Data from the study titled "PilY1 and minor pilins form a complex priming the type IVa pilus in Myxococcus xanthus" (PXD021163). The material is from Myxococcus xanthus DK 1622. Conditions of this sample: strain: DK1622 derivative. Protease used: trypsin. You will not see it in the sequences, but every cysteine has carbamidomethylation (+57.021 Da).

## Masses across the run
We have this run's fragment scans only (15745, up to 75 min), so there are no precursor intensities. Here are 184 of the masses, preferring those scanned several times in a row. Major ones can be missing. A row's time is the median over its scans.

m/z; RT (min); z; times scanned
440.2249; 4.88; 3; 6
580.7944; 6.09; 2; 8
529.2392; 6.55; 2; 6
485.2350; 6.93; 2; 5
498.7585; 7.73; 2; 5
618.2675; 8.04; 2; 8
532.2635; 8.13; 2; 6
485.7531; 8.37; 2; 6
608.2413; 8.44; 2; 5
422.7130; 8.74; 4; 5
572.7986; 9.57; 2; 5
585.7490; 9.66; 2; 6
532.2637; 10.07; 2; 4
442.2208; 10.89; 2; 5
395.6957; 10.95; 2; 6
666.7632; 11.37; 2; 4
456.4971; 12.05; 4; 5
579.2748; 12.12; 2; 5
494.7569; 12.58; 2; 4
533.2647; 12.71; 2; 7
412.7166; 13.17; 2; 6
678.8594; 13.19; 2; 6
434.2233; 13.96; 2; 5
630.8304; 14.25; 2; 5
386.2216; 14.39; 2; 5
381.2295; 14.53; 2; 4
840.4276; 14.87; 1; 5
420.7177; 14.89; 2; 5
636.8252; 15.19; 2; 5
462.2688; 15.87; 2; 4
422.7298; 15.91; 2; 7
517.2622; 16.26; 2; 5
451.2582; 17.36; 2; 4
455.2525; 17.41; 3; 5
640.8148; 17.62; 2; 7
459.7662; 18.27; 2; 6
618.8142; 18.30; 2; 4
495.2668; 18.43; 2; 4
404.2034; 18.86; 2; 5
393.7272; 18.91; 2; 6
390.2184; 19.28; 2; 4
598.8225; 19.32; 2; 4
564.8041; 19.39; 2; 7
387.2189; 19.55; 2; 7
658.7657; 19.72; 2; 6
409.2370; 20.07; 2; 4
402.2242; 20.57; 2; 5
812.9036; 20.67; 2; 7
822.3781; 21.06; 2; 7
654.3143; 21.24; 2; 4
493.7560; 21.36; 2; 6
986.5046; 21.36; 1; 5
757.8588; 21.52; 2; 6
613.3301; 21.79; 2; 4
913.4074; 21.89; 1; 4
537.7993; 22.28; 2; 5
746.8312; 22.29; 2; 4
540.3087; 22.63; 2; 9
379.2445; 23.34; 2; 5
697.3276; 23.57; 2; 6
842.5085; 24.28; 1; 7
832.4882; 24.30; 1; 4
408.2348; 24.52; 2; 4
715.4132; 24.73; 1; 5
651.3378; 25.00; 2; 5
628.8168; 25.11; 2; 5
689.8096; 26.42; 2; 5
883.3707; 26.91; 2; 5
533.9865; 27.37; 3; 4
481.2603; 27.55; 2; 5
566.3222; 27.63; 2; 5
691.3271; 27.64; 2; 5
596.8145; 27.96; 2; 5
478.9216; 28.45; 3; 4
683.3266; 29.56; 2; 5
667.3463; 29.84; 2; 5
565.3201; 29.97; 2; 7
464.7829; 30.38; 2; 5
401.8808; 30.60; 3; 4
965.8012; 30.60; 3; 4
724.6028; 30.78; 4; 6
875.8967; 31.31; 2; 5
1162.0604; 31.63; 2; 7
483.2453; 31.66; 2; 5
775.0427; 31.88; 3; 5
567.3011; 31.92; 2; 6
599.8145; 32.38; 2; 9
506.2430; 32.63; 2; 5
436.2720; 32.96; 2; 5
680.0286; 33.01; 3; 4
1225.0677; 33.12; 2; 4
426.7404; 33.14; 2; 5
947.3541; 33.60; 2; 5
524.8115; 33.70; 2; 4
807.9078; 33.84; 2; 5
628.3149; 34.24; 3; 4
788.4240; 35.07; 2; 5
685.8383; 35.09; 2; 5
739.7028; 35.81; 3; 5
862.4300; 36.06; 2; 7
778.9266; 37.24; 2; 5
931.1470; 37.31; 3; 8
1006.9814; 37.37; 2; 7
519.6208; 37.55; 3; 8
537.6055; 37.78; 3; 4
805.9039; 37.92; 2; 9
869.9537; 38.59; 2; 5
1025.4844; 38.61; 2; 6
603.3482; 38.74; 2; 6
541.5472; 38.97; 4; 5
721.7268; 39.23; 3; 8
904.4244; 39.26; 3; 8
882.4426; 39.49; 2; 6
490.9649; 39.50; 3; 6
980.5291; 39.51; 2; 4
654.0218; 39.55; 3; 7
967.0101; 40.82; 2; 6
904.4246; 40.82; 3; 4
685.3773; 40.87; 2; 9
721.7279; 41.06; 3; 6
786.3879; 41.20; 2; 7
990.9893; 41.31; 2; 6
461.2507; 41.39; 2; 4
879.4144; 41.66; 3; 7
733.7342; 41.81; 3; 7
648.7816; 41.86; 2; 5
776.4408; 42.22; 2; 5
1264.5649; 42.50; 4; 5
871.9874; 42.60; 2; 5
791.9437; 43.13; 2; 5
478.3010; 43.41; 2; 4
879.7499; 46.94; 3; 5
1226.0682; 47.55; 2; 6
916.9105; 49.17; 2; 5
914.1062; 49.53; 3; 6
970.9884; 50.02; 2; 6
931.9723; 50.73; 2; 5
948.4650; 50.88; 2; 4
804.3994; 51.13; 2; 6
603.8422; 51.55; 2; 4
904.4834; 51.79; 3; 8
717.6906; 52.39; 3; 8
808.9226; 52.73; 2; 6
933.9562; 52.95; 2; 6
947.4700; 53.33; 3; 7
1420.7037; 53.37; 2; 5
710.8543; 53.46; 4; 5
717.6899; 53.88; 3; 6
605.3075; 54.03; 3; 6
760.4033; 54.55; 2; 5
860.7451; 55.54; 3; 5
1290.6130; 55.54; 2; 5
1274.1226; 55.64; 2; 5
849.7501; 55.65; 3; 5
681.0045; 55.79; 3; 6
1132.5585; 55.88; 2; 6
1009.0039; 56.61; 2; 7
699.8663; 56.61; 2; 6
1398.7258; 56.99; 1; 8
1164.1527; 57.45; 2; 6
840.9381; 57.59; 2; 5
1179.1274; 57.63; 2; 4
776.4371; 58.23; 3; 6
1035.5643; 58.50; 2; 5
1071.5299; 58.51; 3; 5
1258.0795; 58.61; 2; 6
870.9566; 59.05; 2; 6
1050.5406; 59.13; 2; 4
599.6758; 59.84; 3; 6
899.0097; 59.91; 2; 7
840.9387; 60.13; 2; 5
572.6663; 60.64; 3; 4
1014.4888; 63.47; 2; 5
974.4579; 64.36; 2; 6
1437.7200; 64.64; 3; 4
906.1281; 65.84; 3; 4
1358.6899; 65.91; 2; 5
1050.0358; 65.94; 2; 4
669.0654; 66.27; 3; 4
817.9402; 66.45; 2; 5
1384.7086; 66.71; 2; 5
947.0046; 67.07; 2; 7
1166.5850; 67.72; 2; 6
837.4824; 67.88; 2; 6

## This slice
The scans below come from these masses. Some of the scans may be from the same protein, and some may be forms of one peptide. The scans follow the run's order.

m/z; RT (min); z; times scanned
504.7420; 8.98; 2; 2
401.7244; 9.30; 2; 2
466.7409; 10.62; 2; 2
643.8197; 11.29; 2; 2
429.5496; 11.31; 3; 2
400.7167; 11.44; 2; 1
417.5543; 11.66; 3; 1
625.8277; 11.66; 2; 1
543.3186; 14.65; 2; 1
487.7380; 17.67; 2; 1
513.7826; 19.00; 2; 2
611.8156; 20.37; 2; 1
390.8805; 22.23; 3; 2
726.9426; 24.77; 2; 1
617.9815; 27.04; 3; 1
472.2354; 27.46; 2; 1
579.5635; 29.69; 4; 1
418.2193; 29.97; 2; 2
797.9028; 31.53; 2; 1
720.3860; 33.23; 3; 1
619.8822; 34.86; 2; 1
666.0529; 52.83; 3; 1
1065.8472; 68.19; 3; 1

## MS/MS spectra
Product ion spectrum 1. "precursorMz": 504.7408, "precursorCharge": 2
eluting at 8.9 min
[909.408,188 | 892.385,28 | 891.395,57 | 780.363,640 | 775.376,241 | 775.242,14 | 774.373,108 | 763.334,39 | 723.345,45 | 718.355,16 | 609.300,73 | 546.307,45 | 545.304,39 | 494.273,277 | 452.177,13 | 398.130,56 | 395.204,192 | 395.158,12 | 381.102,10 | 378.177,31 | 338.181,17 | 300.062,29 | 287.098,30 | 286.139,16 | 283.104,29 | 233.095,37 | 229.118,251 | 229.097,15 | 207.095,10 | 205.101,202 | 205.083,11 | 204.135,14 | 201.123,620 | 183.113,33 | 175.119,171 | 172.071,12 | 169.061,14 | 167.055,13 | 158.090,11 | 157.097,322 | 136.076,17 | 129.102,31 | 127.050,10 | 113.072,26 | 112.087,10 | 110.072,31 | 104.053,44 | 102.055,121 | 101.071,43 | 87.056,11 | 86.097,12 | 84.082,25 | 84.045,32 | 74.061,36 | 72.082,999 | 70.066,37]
Interpreted peaks: 175.12 y1 +R | 338.18 y2 +Y | 395.20 y3 +G | 494.27 y4 +V | 609.30 y5 +D | 723.35 y6 +N | 780.36 y7 +G | 909.41 y8 +E | 229.12 b2 +VE | 286.14 b3 +G | 158.09 y1-NH3 | 378.18 y3-NH3 | 763.33 y7-NH3 | 891.40 y8-H2O | 892.39 y8-NH3 | 201.12 a2 | 129.10 int. VG-CO | 157.10 int. VG | 172.07 int. GN | 287.10 int. GND | 72.08 immonium V | 84.05 immonium E-H2O | 87.06 immonium N | 102.06 immonium E | 112.09 immonium R-NH3 | 136.08 immonium Y
Assignment: VEGNDVGYR (99%)
From: Xaa-Pro aminopeptidase (pepP, Q1DAR8)

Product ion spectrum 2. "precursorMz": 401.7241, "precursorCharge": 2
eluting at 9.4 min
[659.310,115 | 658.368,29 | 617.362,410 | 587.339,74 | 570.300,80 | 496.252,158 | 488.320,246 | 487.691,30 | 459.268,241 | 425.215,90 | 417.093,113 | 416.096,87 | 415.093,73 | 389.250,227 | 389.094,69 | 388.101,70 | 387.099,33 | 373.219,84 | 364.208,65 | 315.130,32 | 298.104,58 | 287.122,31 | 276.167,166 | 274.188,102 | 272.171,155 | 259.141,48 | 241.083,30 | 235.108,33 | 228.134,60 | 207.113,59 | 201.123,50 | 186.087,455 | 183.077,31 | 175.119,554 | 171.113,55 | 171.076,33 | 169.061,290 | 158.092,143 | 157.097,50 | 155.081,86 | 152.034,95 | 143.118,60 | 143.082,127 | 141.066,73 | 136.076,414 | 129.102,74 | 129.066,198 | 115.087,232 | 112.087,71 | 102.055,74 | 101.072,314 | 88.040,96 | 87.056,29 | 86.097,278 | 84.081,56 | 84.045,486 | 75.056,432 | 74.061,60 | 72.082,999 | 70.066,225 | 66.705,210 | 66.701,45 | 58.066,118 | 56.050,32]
Interpreted peaks: 175.12 y1 +R | 276.17 y2 +T | 389.25 y3 +L | 488.32 y4 +V | 617.36 y5 +E | 186.09 b2 +GQ | 315.13 b3 +E | 259.14 y2-NH3 | 364.21 y6-H2O++ | 169.06 b2-NH3 | 298.10 b3-NH3 | 158.09 a2 | 72.08 immonium V | 74.06 immonium T | 84.05 immonium E-H2O | 86.10 immonium L/I | 101.07 immonium Q | 102.06 immonium E | 112.09 immonium R-NH3
Assignment: GQEVLTR (99%)
From: Chemotaxis MotB protein (MXAN_7037, Q1CWS3)

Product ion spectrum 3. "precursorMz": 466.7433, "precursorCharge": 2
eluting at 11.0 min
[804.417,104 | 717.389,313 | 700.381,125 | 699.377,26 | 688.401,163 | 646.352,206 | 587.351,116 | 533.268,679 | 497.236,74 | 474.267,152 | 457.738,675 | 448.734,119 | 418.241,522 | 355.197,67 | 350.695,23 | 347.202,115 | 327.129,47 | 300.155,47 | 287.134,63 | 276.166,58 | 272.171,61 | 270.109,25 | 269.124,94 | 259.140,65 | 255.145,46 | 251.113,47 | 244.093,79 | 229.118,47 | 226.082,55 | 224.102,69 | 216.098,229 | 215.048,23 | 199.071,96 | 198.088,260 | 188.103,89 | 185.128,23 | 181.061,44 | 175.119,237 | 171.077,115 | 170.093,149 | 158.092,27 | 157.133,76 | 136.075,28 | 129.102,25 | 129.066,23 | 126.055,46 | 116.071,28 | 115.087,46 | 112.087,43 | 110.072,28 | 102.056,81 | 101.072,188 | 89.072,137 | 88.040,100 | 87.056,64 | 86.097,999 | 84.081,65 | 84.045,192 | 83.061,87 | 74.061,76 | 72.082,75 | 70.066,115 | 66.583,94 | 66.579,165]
Interpreted peaks: 175.12 y1 +R | 276.17 y2 +T | 347.20 y3 +A | 418.24 y4 +A | 533.27 y5 +D | 646.35 y6 +L | 717.39 y7 +A | 804.42 y8 +S | 216.10 b2 +QS | 287.13 b3 +A | 158.09 y1-NH3 | 699.38 y7-H2O | 198.09 b2-H2O | 199.07 b2-NH3 | 269.12 b3-H2O | 270.11 b3-NH3 | 497.24 b5-H2O | 101.07 a1 | 188.10 a2 | 259.14 a3 | 457.74 parent-H2O++ | 157.13 int. AL-CO | 185.13 int. AL | 229.12 int. LD | 300.16 int. ALD | 74.06 immonium T | 84.05 immonium Q-NH3 | 86.10 immonium L/I | 88.04 immonium D | 112.09 immonium R-NH3
Assignment: QSALDAATR (99%)
From: Chemotaxis MotB protein (MXAN_7037, Q1CWS3)

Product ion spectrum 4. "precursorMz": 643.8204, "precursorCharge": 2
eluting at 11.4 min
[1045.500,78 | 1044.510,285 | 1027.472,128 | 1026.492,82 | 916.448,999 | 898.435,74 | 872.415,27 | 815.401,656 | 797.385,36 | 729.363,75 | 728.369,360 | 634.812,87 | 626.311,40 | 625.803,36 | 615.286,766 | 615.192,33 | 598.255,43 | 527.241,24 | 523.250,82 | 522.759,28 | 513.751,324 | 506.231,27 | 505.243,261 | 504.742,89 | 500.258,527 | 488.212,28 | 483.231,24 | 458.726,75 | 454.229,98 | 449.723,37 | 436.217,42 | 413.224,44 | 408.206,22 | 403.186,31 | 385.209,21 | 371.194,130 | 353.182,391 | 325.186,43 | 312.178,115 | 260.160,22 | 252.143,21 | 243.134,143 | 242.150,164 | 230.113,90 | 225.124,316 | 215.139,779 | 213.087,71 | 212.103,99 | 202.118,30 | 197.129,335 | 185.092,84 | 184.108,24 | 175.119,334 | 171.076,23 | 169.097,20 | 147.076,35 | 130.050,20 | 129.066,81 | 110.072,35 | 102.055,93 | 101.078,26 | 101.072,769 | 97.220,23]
Interpreted peaks: 175.12 y1 +R | 312.18 y2 +H | 413.22 y3 +T | 500.26 y4 +S | 615.29 y5 +D | 728.37 y6 +I | 815.40 y7 +S | 408.21 y7++ | 916.45 y8 +T | 458.73 y8++ | 1044.51 y9 +Q | 522.76 y9++ | 243.13 b2 +EL | 371.19 b3 +Q | 483.23 y4-NH3 | 598.26 y5-NH3 | 797.39 y7-H2O | 898.44 y8-H2O | 449.72 y8-H2O++ | 1026.49 y9-H2O | 1027.47 y9-NH3 | 513.75 y9-H2O++ | 225.12 b2-H2O | 353.18 b3-H2O | 454.23 b4-H2O | 102.06 a1 | 215.14 a2 | 634.81 parent-H2O++ | 202.12 int. QT-CO | 212.10 int. QT-H2O | 230.11 int. QT | 242.15 int. LQ | 403.19 int. SIDS | 101.07 immonium Q | 110.07 immonium H
Assignment: ELQTSIDSTHR (99%)
From: Xaa-Pro aminopeptidase (pepP, Q1DAR8)

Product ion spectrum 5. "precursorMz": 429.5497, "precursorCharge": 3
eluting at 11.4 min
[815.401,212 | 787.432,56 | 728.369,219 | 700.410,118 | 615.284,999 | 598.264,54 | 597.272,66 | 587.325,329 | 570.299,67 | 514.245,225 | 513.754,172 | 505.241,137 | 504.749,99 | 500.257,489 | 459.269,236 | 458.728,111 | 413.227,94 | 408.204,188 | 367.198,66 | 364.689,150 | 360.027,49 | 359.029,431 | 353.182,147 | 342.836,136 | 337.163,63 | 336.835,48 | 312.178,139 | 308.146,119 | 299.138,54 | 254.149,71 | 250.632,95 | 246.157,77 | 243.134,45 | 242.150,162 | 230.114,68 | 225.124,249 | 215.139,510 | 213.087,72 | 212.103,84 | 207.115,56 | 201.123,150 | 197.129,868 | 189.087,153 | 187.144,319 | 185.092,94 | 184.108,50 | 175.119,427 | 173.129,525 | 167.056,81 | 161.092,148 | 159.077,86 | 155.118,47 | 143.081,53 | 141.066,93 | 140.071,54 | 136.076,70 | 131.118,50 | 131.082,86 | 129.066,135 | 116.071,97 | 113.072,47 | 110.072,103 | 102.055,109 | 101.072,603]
Same neutral mass as scan 4, in a different charge state and at about the same time. The peaks in common include scan 4's y2, y3, y4, y5, y6, y7, y7++ and y8++.
Interpreted peaks: 175.12 y1 +R | 312.18 y2 +H | 413.23 y3 +T | 207.12 y3++ | 500.26 y4 +S | 250.63 y4++ | 615.28 y5 +D | 308.15 y5++ | 728.37 y6 +I | 364.69 y6++ | 815.40 y7 +S | 408.20 y7++ | 458.73 y8++ +T | 243.13 b2 +EL | 597.27 y5-H2O | 598.26 y5-NH3 | 299.14 y5-H2O++ | 513.75 y9-H2O++ | 514.25 y9-NH3++ | 570.30 y10-H2O++ | 225.12 b2-H2O | 353.18 b3-H2O | 102.06 a1 | 215.14 a2 | 161.09 int. TS-CO | 173.13 int. SI-CO | 189.09 int. TS | 201.12 int. SI | 212.10 int. QT-H2O | 230.11 int. QT | 242.15 int. LQ | 101.07 immonium Q | 110.07 immonium H
Assignment: ELQTSIDSTHR (99%)
From: Xaa-Pro aminopeptidase (pepP, Q1DAR8)

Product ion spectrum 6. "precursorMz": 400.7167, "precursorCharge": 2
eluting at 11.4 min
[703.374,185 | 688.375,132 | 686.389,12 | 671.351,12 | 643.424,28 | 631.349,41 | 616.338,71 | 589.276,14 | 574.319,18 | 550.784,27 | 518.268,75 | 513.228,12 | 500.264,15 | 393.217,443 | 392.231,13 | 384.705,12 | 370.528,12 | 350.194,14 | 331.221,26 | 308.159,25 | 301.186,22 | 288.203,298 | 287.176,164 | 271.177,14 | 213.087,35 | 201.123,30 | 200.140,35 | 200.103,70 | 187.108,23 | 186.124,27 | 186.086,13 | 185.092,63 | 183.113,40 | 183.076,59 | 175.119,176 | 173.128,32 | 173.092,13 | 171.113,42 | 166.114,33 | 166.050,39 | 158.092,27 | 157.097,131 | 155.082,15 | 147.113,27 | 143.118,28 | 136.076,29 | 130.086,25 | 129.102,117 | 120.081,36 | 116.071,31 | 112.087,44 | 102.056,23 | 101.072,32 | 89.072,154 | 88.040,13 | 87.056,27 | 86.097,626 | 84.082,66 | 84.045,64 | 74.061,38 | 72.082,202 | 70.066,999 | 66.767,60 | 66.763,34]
Interpreted peaks: 175.12 y1 +R | 288.20 y2 +I | 350.19 y6++ | 173.09 b2 +TA | 513.23 b5 +PNE | 158.09 y1-NH3 | 271.18 y2-NH3 | 155.08 b2-H2O | 74.06 a1 | 70.07 immonium P | 84.05 immonium E-H2O | 86.10 immonium L/I | 87.06 immonium N | 102.06 immonium E | 112.09 immonium R-NH3
Assignment: TAPNEIR (35%)

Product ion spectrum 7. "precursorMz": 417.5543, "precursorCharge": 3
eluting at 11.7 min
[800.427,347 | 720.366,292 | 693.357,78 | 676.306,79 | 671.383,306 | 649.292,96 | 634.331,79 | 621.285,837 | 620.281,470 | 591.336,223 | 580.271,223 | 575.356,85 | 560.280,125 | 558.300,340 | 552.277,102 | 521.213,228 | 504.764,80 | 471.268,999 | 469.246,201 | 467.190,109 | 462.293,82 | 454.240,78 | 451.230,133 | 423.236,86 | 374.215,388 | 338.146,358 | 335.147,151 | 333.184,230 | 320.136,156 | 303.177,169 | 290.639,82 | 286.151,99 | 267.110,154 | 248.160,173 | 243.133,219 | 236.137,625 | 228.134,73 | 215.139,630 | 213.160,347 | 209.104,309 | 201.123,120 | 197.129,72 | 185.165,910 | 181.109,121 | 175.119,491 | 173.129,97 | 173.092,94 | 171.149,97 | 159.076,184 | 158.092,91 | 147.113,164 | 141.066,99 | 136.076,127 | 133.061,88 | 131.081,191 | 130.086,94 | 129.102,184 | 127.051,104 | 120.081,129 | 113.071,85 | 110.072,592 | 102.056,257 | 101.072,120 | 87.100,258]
Interpreted peaks: 175.12 y1 +R | 303.18 y2 +Q | 374.22 y3 +A | 471.27 y4 +P | 236.14 y4++ | 558.30 y5 +S | 671.38 y6 +L | 800.43 y7 +E | 469.25 y8++ +H | 504.76 y9++ +A | 243.13 b2 +LE | 451.23 b4 +AH | 580.27 b5 +E | 290.64 b5++ | 693.36 b6 +L | 158.09 y1-NH3 | 286.15 y2-NH3 | 454.24 y4-NH3 | 560.28 y10-H2O++ | 215.14 a2 | 423.24 a4 | 552.28 a5 | 173.13 int. LS-CO | 181.11 int. AH-CO | 201.12 int. LS | 209.10 int. AH | 267.11 int. HE | 320.14 int. EAH-H2O | 338.15 int. EAH | 467.19 int. EAHE | 101.07 immonium Q | 102.06 immonium E | 110.07 immonium H
Assignment: LEAHELSPAQR (99%)
From: Alpha-L-glutamate ligases, RimK family (MXAN_3061, Q1D7V4)

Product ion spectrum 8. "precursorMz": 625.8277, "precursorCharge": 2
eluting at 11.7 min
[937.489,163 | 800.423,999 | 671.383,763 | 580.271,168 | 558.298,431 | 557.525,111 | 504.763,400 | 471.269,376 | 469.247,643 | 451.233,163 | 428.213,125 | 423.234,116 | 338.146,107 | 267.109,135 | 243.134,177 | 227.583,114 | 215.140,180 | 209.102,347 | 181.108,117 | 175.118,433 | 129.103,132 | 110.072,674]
The same neutral mass as scan 7, at another charge and at about the same time. The peaks in common include scan 7's b5, y1, y4, y5, y6, y7, y8++ and y9++.
Interpreted peaks: 175.12 y1 +R | 471.27 y4 +PAQ | 558.30 y5 +S | 671.38 y6 +L | 800.42 y7 +E | 937.49 y8 +H | 469.25 y8++ | 504.76 y9++ +A | 243.13 b2 +LE | 451.23 b4 +AH | 580.27 b5 +E | 215.14 a2 | 423.23 a4 | 181.11 int. AH-CO | 209.10 int. AH | 267.11 int. HE | 338.15 int. EAH | 110.07 immonium H
Assignment: LEAHELSPAQR (99%)
From: Alpha-L-glutamate ligases, RimK family (MXAN_3061, Q1D7V4)

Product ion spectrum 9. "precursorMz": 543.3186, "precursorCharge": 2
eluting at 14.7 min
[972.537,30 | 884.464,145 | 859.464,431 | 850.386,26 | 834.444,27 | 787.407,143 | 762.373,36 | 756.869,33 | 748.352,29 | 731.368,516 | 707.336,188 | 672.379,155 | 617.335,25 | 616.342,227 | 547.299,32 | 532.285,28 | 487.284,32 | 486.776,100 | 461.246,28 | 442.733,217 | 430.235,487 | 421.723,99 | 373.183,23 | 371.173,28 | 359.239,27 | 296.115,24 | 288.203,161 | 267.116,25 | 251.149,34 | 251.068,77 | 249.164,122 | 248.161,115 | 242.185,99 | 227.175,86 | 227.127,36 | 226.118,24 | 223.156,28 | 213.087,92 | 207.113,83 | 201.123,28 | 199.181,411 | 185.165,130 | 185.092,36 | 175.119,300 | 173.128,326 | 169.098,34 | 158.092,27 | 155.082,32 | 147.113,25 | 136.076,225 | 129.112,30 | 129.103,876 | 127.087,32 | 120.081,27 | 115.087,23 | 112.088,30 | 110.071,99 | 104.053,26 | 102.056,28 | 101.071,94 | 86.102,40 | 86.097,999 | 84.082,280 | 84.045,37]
Interpreted peaks: 175.12 y1 +R | 288.20 y2 +L | 616.34 y5 +AQE | 731.37 y6 +D | 859.46 y7 +K | 430.24 y7++ | 486.78 y8++ +L | 227.18 b2 +LL | 158.09 y1-NH3 | 421.72 y7-NH3++ | 199.18 a2 | 242.19 int. LK | 84.05 immonium E-H2O | 84.08 immonium K-NH3 | 86.10 immonium L/I | 101.07 immonium Q | 102.06 immonium E | 112.09 immonium R-NH3 | 129.11 immonium R
Assignment: LLKDAQELR (99%)
From: Xaa-Pro aminopeptidase (pepP, Q1DAR8)

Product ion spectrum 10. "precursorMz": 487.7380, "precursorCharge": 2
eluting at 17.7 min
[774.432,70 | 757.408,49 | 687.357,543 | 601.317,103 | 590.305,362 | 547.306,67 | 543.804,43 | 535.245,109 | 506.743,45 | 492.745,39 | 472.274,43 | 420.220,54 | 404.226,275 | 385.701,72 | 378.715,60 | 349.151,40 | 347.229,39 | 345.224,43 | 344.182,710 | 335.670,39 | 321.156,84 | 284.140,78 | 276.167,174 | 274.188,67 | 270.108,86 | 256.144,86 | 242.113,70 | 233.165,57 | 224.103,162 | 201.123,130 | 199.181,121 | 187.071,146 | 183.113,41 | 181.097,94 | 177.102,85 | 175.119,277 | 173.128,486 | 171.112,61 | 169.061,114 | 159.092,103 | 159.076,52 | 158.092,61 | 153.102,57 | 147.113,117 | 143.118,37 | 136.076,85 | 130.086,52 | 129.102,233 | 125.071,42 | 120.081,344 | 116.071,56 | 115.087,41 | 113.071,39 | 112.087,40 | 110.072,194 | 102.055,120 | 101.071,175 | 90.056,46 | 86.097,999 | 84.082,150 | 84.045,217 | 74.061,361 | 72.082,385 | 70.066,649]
Interpreted peaks: 175.12 y1 +R | 276.17 y2 +T | 404.23 y3 +Q | 590.31 y4 +W | 687.36 y5 +P | 344.18 y5++ | 187.07 b2 +EG | 158.09 y1-NH3 | 335.67 y5-NH3++ | 385.70 y6-H2O++ | 169.06 b2-H2O | 270.11 b3-H2O | 102.06 a1 | 159.08 a2 | 70.07 immonium P | 74.06 immonium T | 84.05 immonium E-H2O | 101.07 immonium Q | 112.09 immonium R-NH3 | 159.09 immonium W
Assignment: EGTPWQTR (99%)
From: NADH-quinone oxidoreductase subunit F (MXAN_1085, Q1DDC8)

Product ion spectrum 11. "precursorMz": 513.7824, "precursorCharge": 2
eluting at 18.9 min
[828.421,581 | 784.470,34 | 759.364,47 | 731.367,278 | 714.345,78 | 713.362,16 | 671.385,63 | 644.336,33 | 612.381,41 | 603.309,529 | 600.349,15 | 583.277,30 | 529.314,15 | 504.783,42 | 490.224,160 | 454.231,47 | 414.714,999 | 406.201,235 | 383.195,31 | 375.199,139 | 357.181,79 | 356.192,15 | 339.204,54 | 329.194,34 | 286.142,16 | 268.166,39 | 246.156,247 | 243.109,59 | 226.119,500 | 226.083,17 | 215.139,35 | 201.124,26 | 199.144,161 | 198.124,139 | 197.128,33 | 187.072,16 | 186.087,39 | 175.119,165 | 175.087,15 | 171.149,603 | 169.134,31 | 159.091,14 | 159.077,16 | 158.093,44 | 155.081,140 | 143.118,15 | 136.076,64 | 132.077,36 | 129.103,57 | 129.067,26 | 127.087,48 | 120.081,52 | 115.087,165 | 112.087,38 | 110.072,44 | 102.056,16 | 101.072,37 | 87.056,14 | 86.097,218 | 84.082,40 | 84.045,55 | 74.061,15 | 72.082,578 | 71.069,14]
Interpreted peaks: 175.12 y1 +R | 246.16 y2 +A | 375.20 y3 +E | 490.22 y4 +D | 603.31 y5 +I | 731.37 y6 +Q | 828.42 y7 +P | 414.71 y7++ | 199.14 b2 +VV | 158.09 y1-NH3 | 713.36 y6-H2O | 714.35 y6-NH3 | 357.18 y6-H2O++ | 406.20 y7-NH3++ | 171.15 a2 | 169.13 int. VP-CO | 197.13 int. VP | 198.12 int. PQ-CO | 226.12 int. PQ | 339.20 int. PQI | 454.23 int. PQID | 72.08 immonium V | 84.05 immonium E-H2O | 86.10 immonium L/I | 101.07 immonium Q | 102.06 immonium E | 112.09 immonium R-NH3
Assignment: VVPQIDEAR (99%)
From: DUF883 domain-containing protein (MXAN_2718, Q1D8T8)

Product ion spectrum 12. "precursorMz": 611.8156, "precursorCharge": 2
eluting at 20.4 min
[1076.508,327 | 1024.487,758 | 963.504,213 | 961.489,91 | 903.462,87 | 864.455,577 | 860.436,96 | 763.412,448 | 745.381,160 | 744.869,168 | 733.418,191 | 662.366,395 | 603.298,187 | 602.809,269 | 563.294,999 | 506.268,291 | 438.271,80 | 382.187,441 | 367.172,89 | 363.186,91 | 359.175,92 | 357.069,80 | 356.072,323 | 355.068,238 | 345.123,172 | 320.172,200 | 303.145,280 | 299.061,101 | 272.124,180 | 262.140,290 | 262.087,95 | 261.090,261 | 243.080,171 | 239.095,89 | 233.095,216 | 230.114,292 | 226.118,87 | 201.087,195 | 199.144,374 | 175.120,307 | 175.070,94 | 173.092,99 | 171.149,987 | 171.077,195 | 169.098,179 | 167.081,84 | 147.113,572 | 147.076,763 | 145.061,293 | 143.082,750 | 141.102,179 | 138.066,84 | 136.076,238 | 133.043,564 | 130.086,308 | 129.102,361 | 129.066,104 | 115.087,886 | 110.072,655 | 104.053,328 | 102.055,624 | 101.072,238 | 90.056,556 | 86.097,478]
Interpreted peaks: 175.12 y1 +R | 506.27 y4 +PYA | 563.29 y5 +G | 662.37 y6 +V | 763.41 y7 +T | 864.46 y8 +T | 1024.49 y9 +C | 199.14 b2 +VV | 359.18 b3 +C | 171.15 a2 | 602.81 parent-H2O++ | 603.30 parent-NH3++ | 133.04 immonium C(cam) | 136.08 immonium Y
Assignment: VVCTTVGPYAR (99%)
From: Saccharopine dehydrogenase NADP binding domain-containing protein (MXAN_4435, Q1D417)

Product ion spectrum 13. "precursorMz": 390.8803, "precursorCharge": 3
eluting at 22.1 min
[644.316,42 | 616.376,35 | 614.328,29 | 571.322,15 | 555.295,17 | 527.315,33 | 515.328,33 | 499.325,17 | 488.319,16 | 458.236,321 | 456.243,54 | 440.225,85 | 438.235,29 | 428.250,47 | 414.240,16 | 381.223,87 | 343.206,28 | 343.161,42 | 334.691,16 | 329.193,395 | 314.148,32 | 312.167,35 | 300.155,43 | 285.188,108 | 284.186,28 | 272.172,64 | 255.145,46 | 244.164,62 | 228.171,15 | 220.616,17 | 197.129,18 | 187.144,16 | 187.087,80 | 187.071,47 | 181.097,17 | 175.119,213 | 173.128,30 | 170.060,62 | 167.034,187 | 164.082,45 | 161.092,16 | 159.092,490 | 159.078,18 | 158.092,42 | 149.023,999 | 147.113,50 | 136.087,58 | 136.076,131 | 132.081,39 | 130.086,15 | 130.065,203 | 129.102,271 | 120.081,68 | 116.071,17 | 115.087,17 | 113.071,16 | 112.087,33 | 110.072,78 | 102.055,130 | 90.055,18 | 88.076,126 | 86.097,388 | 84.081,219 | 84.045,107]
Interpreted peaks: 175.12 y1 +R | 272.17 y2 +P | 329.19 y3 +G | 458.24 y4 +E | 644.32 y5 +W | 228.17 b2 +VK | 527.32 b5 +GEL | 158.09 y1-NH3 | 255.15 y2-NH3 | 312.17 y3-NH3 | 440.23 y4-H2O | 220.62 y4-H2O++ | 314.15 y5-NH3++ | 499.33 a5 | 300.16 int. GEL | 428.25 int. KGEL | 84.05 immonium E-H2O | 84.08 immonium K-NH3 | 86.10 immonium L/I | 102.06 immonium E | 112.09 immonium R-NH3 | 159.09 immonium W
Assignment: VKGELWEGPR (99%)
From: Xaa-Pro aminopeptidase (pepP, Q1DAR8)

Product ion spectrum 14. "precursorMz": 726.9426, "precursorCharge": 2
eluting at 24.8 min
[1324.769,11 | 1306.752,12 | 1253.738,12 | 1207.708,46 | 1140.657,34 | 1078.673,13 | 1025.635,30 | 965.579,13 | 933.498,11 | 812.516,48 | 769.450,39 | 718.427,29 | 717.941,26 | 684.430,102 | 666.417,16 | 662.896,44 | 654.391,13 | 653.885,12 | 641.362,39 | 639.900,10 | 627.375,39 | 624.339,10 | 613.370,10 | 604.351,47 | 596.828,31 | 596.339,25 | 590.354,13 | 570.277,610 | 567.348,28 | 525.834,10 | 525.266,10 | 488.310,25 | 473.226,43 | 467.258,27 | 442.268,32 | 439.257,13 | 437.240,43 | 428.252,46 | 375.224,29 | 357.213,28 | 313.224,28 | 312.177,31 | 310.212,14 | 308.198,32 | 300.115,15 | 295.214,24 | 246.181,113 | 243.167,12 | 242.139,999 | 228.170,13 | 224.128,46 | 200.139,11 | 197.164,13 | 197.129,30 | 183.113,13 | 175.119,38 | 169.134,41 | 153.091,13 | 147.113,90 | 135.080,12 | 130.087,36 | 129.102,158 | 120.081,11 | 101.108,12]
Interpreted peaks: 147.11 y1 +K | 246.18 y2 +V | 375.22 y3 +E | 488.31 y4 +L | 684.43 y6 +PV | 812.52 y7 +K | 1025.64 y9 +NV | 1140.66 y10 +D | 1253.74 y11 +L | 627.38 y11++ | 1324.77 y12 +A | 662.90 y12++ | 200.14 b2 +KA | 313.22 b3 +L | 428.25 b4 +D | 641.36 b6 +NV | 769.45 b7 +K | 965.58 b9 +PV | 1078.67 b10 +L | 1207.71 b11 +E | 604.35 b11++ | 1306.75 b12 +V | 653.89 b12++ | 129.10 y1-H2O | 130.09 y1-NH3 | 228.17 y2-H2O | 357.21 y3-H2O | 666.42 y6-H2O | 654.39 y12-NH3++ | 183.11 b2-NH3 | 295.21 b3-H2O | 525.27 b5-NH3 | 624.34 b6-NH3 | 312.18 b6-H2O++ | 101.11 a1 | 613.37 a6 | 717.94 parent-H2O++ | 718.43 parent-NH3++ | 310.21 int. PVL | 439.26 int. PVLE
Assignment: KALDNVKPVLEVK (99%)
From: Small ribosomal subunit protein uS7 (rpsG, Q1D778)

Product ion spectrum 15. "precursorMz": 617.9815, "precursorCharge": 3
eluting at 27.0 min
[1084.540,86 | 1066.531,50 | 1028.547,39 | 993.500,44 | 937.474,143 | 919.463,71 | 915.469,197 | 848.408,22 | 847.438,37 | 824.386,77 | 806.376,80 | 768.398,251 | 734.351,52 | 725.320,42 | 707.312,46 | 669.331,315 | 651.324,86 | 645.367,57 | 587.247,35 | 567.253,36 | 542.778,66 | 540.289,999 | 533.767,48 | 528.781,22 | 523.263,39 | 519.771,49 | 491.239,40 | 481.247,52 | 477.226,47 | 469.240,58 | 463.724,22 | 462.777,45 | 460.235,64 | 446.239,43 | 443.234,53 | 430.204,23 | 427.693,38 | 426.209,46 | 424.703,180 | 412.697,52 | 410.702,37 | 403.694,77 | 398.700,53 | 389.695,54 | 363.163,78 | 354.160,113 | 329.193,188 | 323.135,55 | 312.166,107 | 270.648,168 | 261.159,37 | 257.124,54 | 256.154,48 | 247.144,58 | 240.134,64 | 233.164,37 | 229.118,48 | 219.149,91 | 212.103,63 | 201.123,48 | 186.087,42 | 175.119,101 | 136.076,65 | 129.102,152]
Interpreted peaks: 175.12 y1 +R | 329.19 y3 +PG | 443.23 y4 +N | 540.29 y5 +P | 270.65 y5++ | 669.33 y6 +E | 768.40 y7 +V | 915.47 y8 +F | 1028.55 y9 +L | 725.32 b7 | 363.16 b7++ | 824.39 b8 +V | 412.70 b8++ | 937.47 b9 +L | 469.24 b9++ | 1084.54 b10 +F | 542.78 b10++ | 312.17 y3-NH3 | 426.21 y4-NH3 | 523.26 y5-NH3 | 651.32 y6-H2O | 240.13 b2-H2O | 491.24 b5-H2O | 707.31 b7-H2O | 354.16 b7-H2O++ | 806.38 b8-H2O | 403.69 b8-H2O++ | 919.46 b9-H2O | 460.24 b9-H2O++ | 1066.53 b10-H2O | 533.77 b10-H2O++ | 201.12 int. VE-CO | 212.10 int. PN | 219.15 int. FV-CO | 229.12 int. VE | 233.16 int. LF-CO | 247.14 int. FV | 261.16 int. LF
Assignment: EKGGHTDVLFVEPNPGR (99%)
From: Xaa-Pro aminopeptidase (pepP, Q1DAR8)

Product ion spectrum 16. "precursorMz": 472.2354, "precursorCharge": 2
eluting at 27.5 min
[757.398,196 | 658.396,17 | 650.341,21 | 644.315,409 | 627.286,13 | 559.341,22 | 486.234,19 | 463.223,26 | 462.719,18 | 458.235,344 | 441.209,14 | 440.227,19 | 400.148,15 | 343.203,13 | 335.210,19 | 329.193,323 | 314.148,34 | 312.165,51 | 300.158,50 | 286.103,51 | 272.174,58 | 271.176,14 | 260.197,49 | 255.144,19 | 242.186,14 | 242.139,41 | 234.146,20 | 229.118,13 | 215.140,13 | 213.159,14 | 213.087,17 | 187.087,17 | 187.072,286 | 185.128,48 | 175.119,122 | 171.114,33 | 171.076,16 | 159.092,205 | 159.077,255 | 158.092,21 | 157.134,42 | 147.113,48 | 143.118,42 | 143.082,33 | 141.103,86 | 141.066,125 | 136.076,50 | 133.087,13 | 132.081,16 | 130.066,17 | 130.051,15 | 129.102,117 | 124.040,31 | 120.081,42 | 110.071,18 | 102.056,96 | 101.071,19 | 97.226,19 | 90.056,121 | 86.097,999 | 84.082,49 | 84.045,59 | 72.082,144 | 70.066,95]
Compared with scan 13, this peptide measures about 227.16 Da lighter. Shared peaks include that scan's y1, y2, y3, y4 and y5. Shifted by that mass: that scan's b5 to 300.16 (b3 here).
Interpreted peaks: 175.12 y1 +R | 272.17 y2 +P | 329.19 y3 +G | 458.24 y4 +E | 644.32 y5 +W | 757.40 y6 +L | 187.07 b2 +GE | 300.16 b3 +L | 486.23 b4 +W | 158.09 y1-NH3 | 255.14 y2-NH3 | 312.17 y3-NH3 | 440.23 y4-H2O | 441.21 y4-NH3 | 627.29 y5-NH3 | 314.15 y5-NH3++ | 159.08 a2 | 70.07 immonium P | 84.05 immonium E-H2O | 86.10 immonium L/I | 102.06 immonium E | 159.09 immonium W
Assignment: GELWEGPR (99%)
From: Xaa-Pro aminopeptidase (pepP, Q1DAR8)

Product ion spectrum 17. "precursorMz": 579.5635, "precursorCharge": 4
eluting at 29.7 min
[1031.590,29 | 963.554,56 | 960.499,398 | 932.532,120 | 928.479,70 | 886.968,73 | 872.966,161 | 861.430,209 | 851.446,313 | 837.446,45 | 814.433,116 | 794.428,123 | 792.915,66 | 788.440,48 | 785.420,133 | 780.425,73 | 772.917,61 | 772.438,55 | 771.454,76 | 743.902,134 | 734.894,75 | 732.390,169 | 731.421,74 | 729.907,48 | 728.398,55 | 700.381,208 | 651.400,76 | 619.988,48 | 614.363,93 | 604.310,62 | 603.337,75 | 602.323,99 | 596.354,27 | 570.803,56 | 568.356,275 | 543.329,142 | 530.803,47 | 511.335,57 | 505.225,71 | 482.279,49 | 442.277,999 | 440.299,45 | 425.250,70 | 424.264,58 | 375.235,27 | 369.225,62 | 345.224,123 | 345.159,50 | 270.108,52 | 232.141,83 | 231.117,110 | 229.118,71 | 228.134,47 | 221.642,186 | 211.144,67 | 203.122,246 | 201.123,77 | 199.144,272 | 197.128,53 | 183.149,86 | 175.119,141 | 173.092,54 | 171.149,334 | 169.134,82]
Interpreted peaks: 175.12 y1 +R | 232.14 y2 +G | 345.22 y3 +L | 442.28 y4 +P | 221.64 y4++ | 543.33 y5 +T | 614.36 y6 +A | 728.40 y7 +N | 792.92 y15++ | 440.30 b4 | 511.34 b5 +A | 568.36 b6 +G | 731.42 b7 +Y | 788.44 b8 +G | 602.32 b11++ +QMR | 700.38 b13++ +PV | 743.90 b14++ +S | 794.43 b15++ +T | 851.45 b16++ +N | 886.97 b17++ +A | 424.26 y4-H2O | 425.25 y4-NH3 | 596.35 y6-H2O | 734.89 b14-H2O++ | 785.42 b15-H2O++ | 928.48 b18-H2O++ | 169.13 int. PV-CO | 173.09 int. AT | 183.15 int. PL-CO | 197.13 int. PV | 211.14 int. PL
Assignment: RLVAAGYGQMRPVSTNATPLGR (99%)
From: Chemotaxis MotB protein (MXAN_7037, Q1CWS3)

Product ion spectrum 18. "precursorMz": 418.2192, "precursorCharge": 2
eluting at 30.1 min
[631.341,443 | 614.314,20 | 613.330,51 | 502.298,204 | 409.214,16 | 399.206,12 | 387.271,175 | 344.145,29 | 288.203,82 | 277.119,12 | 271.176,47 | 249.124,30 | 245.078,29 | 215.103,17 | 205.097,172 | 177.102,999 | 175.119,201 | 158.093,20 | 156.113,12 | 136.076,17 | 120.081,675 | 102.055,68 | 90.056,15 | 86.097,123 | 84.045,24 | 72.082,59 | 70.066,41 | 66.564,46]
Interpreted peaks: 175.12 y1 +R | 288.20 y2 +I | 387.27 y3 +V | 502.30 y4 +D | 631.34 y5 +E | 205.10 b2 +GF | 158.09 y1-NH3 | 271.18 y2-NH3 | 613.33 y5-H2O | 614.31 y5-NH3 | 177.10 a2 | 409.21 parent-H2O++ | 215.10 int. DV | 245.08 int. ED | 249.12 int. FE-CO | 277.12 int. FE | 344.15 int. EDV | 72.08 immonium V | 84.05 immonium E-H2O | 86.10 immonium L/I | 102.06 immonium E | 120.08 immonium F
Assignment: GFEDVIR (99%)
From: Xaa-Pro aminopeptidase (pepP, Q1DAR8)

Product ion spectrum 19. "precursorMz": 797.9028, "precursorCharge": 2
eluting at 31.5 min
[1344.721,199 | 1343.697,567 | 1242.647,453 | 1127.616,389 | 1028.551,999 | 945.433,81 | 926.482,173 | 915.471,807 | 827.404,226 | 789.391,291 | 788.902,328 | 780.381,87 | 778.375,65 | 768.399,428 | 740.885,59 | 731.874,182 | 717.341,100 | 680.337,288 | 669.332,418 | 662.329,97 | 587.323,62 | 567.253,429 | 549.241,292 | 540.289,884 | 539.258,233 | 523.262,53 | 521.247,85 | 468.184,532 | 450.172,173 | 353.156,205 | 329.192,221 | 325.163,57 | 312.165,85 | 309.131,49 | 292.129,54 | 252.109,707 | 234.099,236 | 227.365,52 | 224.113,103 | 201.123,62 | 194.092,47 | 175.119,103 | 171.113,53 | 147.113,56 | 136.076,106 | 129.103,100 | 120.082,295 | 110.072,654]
Against scan 15, this peptide measures about 257.13 Da lighter. The peaks in common include scan 15's y1, y3, y5, y6, y7, y8 and y9. Moved by the same mass: that scan's b7 to 468.18 (b5 here), b8 to 567.25 (b6 here), b9 to 680.34 (b7 here), b10 to 827.40 (b8 here).
Interpreted peaks: 175.12 y1 +R | 329.19 y3 +PG | 540.29 y5 +PN | 669.33 y6 +E | 768.40 y7 +V | 915.47 y8 +F | 1028.55 y9 +L | 1127.62 y10 +V | 1242.65 y11 +D | 1343.70 y12 +T | 740.89 y13++ +H | 252.11 b3 +GGH | 353.16 b4 +T | 468.18 b5 +D | 567.25 b6 +V | 680.34 b7 +L | 827.40 b8 +F | 926.48 b9 +V | 312.17 y3-NH3 | 523.26 y5-NH3 | 731.87 y13-H2O++ | 234.10 b3-H2O | 450.17 b5-H2O | 549.24 b6-H2O | 662.33 b7-H2O | 224.11 a3 | 325.16 a4 | 539.26 a6 | 788.90 parent-H2O++ | 789.39 parent-NH3++ | 110.07 immonium H | 120.08 immonium F
Assignment: GGHTDVLFVEPNPGR (99%)
From: Xaa-Pro aminopeptidase (pepP, Q1DAR8)

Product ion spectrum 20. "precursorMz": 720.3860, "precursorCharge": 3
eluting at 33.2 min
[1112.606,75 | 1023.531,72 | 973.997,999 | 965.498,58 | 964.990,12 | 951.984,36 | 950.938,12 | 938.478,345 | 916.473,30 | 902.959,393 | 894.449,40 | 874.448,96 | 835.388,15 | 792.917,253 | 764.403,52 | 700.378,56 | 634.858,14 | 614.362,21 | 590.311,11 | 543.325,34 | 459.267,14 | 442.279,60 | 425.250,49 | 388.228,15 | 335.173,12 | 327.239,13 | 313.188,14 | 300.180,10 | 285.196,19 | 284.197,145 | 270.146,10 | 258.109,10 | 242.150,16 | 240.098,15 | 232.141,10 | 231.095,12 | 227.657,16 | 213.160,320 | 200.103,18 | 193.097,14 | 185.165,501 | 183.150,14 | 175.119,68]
Relative to scan 17, the neutral mass is about 156.09 Da lighter. Recurring here: that scan's y1, y2, y4, y5, y6 and y15++.
Interpreted peaks: 175.12 y1 +R | 232.14 y2 +G | 442.28 y4 +PL | 543.33 y5 +T | 614.36 y6 +A | 1112.61 y11 | 634.86 y12++ +R | 700.38 y13++ +M | 764.40 y14++ +Q | 792.92 y15++ +G | 874.45 y16++ +Y | 902.96 y17++ +G | 938.48 y18++ +A | 974.00 y19++ +A | 1023.53 y20++ +V | 213.16 b2 +LV | 284.20 b3 +A | 425.25 y4-NH3 | 894.45 y17-NH3++ | 964.99 y19-H2O++ | 185.17 a2 | 200.10 int. AAG | 242.15 int. VAA | 270.15 int. ATP
Assignment: LVAAGYGQMRPVSTNATPLGR (99%)
From: Chemotaxis MotB protein (MXAN_7037, Q1CWS3)

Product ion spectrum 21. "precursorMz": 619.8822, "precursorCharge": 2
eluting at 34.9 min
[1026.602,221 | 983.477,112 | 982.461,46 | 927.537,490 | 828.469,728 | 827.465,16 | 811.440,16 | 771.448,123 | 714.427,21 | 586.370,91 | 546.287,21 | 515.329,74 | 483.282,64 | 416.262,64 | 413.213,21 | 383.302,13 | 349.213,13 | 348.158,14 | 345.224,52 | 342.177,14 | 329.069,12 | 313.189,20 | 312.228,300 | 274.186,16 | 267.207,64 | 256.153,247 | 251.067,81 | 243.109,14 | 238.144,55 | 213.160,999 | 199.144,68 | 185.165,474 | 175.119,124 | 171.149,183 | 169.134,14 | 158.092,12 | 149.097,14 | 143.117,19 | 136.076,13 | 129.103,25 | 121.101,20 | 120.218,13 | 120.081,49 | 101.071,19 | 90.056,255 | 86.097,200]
Interpreted peaks: 175.12 y1 +R | 274.19 y2 +V | 345.22 y3 +A | 416.26 y4 +A | 515.33 y5 +V | 586.37 y6 +A | 714.43 y7 +Q | 771.45 y8 +G | 828.47 y9 +G | 927.54 y10 +V | 1026.60 y11 +V | 213.16 b2 +VL | 312.23 b3 +V | 158.09 y1-NH3 | 811.44 y9-NH3 | 185.17 a2 | 171.15 int. VV-CO | 199.14 int. VV | 243.11 int. GGQ | 313.19 int. VVGG | 342.18 int. VGGQ | 86.10 immonium L/I | 101.07 immonium Q
Assignment: VLVVGGQAVAAVR (99%)
From: Alpha-L-glutamate ligases, RimK family (MXAN_3061, Q1D7V4)

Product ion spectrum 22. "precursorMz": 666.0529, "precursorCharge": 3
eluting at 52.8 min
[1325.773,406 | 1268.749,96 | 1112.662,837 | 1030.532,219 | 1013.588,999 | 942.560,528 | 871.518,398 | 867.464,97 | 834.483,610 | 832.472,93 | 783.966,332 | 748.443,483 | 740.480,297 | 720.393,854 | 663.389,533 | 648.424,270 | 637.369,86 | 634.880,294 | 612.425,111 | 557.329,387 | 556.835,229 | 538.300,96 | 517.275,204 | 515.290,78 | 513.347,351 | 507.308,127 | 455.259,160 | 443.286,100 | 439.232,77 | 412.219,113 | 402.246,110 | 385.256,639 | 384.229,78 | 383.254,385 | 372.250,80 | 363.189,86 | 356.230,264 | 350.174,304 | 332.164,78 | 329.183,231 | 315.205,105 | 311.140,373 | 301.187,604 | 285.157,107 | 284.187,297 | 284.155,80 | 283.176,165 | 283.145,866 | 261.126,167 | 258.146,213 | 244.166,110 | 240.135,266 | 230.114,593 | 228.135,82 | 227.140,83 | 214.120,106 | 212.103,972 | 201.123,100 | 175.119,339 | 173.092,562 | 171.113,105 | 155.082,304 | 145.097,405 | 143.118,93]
Interpreted peaks: 175.12 y1 +R | 385.26 y3 +PL | 513.35 y4 +K | 612.43 y5 +V | 740.48 y6 +Q | 871.52 y7 +M | 942.56 y8 +A | 1013.59 y9 +A | 1112.66 y10 +V | 556.84 y10++ | 1268.75 y12 +GV | 634.88 y12++ | 1325.77 y13 +G | 663.39 y13++ | 748.44 y15++ +GL | 783.97 y16++ +A | 834.48 y17++ +T | 173.09 b2 +AT | 230.11 b3 +G | 329.18 b4 +V | 155.08 b2-H2O | 212.10 b3-H2O | 412.22 b5-H2O | 145.10 a2 | 301.19 a4 | 143.12 int. GL-CO | 171.11 int. GL | 201.12 int. VT | 214.12 int. GGV | 228.14 int. QV | 240.14 int. TGV-H2O | 258.15 int. TGV | 285.16 int. GLGG | 356.23 int. QVK
Assignment: ATGVTAGLGGVVAAMQVKPLR (99%)
From: Saccharopine dehydrogenase NADP binding domain-containing protein (MXAN_4435, Q1D417)

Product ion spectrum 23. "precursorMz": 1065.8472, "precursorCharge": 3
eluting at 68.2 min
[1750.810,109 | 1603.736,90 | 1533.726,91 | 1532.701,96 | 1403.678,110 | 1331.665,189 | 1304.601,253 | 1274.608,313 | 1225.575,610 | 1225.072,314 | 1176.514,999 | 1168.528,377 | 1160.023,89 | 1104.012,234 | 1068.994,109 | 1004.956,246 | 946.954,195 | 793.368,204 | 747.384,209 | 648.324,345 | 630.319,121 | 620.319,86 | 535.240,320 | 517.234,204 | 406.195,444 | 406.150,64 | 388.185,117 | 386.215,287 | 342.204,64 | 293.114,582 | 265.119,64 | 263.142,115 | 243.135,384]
Interpreted peaks: 386.22 y3 +PNR | 793.37 y6 +FME | 1176.51 y10 | 1304.60 y11 +K | 1403.68 y12 +V | 1532.70 y13 +E | 1603.74 y14 +A | 1750.81 y15 +F | 946.95 y17++ +AA | 1104.01 y20++ +AQD | 1168.53 y21++ +E | 1225.07 y22++ +L | 1274.61 y23++ +V | 1533.73 y27++ | 243.14 b2 +EI | 406.20 b3 +Y | 535.24 b4 +E | 648.32 b5 +L | 747.38 b6 +V | 1160.02 y21-NH3++ | 388.19 b3-H2O | 517.23 b4-H2O | 630.32 b5-H2O | 265.12 int. YE-CO | 293.11 int. YE | 342.20 int. ELV | 1225.58 y22++ iso1
Assignment: EIYELVLEAQDAAFAEVKPGNDFMEPNR (99%)
From: Xaa-Pro aminopeptidase (pepP, Q1DAR8)

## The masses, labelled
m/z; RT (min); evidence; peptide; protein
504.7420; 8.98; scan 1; VEGNDVGYR; pepP
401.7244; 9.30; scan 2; GQEVLTR; Chemotaxis MotB protein (Q1CWS3)
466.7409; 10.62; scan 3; QSALDAATR; Chemotaxis MotB protein (Q1CWS3)
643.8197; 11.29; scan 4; ELQTSIDSTHR; pepP
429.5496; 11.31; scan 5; ELQTSIDSTHR; pepP
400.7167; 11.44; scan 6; TAPNEIR (only a guess); -
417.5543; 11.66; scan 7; LEAHELSPAQR; Alpha-L-glutamate ligases, RimK family (Q1D7V4)
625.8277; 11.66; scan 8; LEAHELSPAQR; Alpha-L-glutamate ligases, RimK family (Q1D7V4)
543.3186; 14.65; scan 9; LLKDAQELR; pepP
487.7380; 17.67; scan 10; EGTPWQTR; NADH-quinone oxidoreductase subunit F (Q1DDC8)
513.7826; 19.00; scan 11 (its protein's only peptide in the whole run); VVPQIDEAR; DUF883 domain-containing protein (Q1D8T8) (rests on one peptide)
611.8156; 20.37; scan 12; VVCTTVGPYAR; Saccharopine dehydrogenase NADP binding domain-containing protein (Q1D417)
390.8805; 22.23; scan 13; VKGELWEGPR; pepP
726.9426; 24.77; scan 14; KALDNVKPVLEVK; rpsG
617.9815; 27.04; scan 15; EKGGHTDVLFVEPNPGR; pepP
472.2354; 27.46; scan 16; GELWEGPR; pepP
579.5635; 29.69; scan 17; RLVAAGYGQMRPVSTNATPLGR; Chemotaxis MotB protein (Q1CWS3)
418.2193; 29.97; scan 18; GFEDVIR; pepP
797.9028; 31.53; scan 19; GGHTDVLFVEPNPGR; pepP
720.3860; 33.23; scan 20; LVAAGYGQMRPVSTNATPLGR; Chemotaxis MotB protein (Q1CWS3)
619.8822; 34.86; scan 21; VLVVGGQAVAAVR; Alpha-L-glutamate ligases, RimK family (Q1D7V4)
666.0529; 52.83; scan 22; ATGVTAGLGGVVAAMQVKPLR; Saccharopine dehydrogenase NADP binding domain-containing protein (Q1D417)
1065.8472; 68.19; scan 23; EIYELVLEAQDAAFAEVKPGNDFMEPNR; pepP

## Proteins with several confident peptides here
- Scans 1, 4, 5, 9, 13, 15, 16, 18, 19 and 23: 9 peptides of Xaa-Pro aminopeptidase (pepP, Q1DAR8). These scans cover residues 132-148, 158-167, 236-262, 283-291 and 350-377 of its 516 residues.
- Scans 2, 3, 17 and 20: 4 peptides of Chemotaxis MotB protein (MXAN_7037, Q1CWS3). These scans cover residues 52-60, 163-169 and 229-250 of its 295 residues.
- Scans 7, 8 and 21: 2 peptides of Alpha-L-glutamate ligases, RimK family (MXAN_3061, Q1D7V4). These scans cover residues 189-201 and 219-229 of its 333 residues.
- Scans 12 and 22: 2 peptides of Saccharopine dehydrogenase NADP binding domain-containing protein (MXAN_4435, Q1D417). These scans cover residues 87-97 and 289-309 of its 419 residues.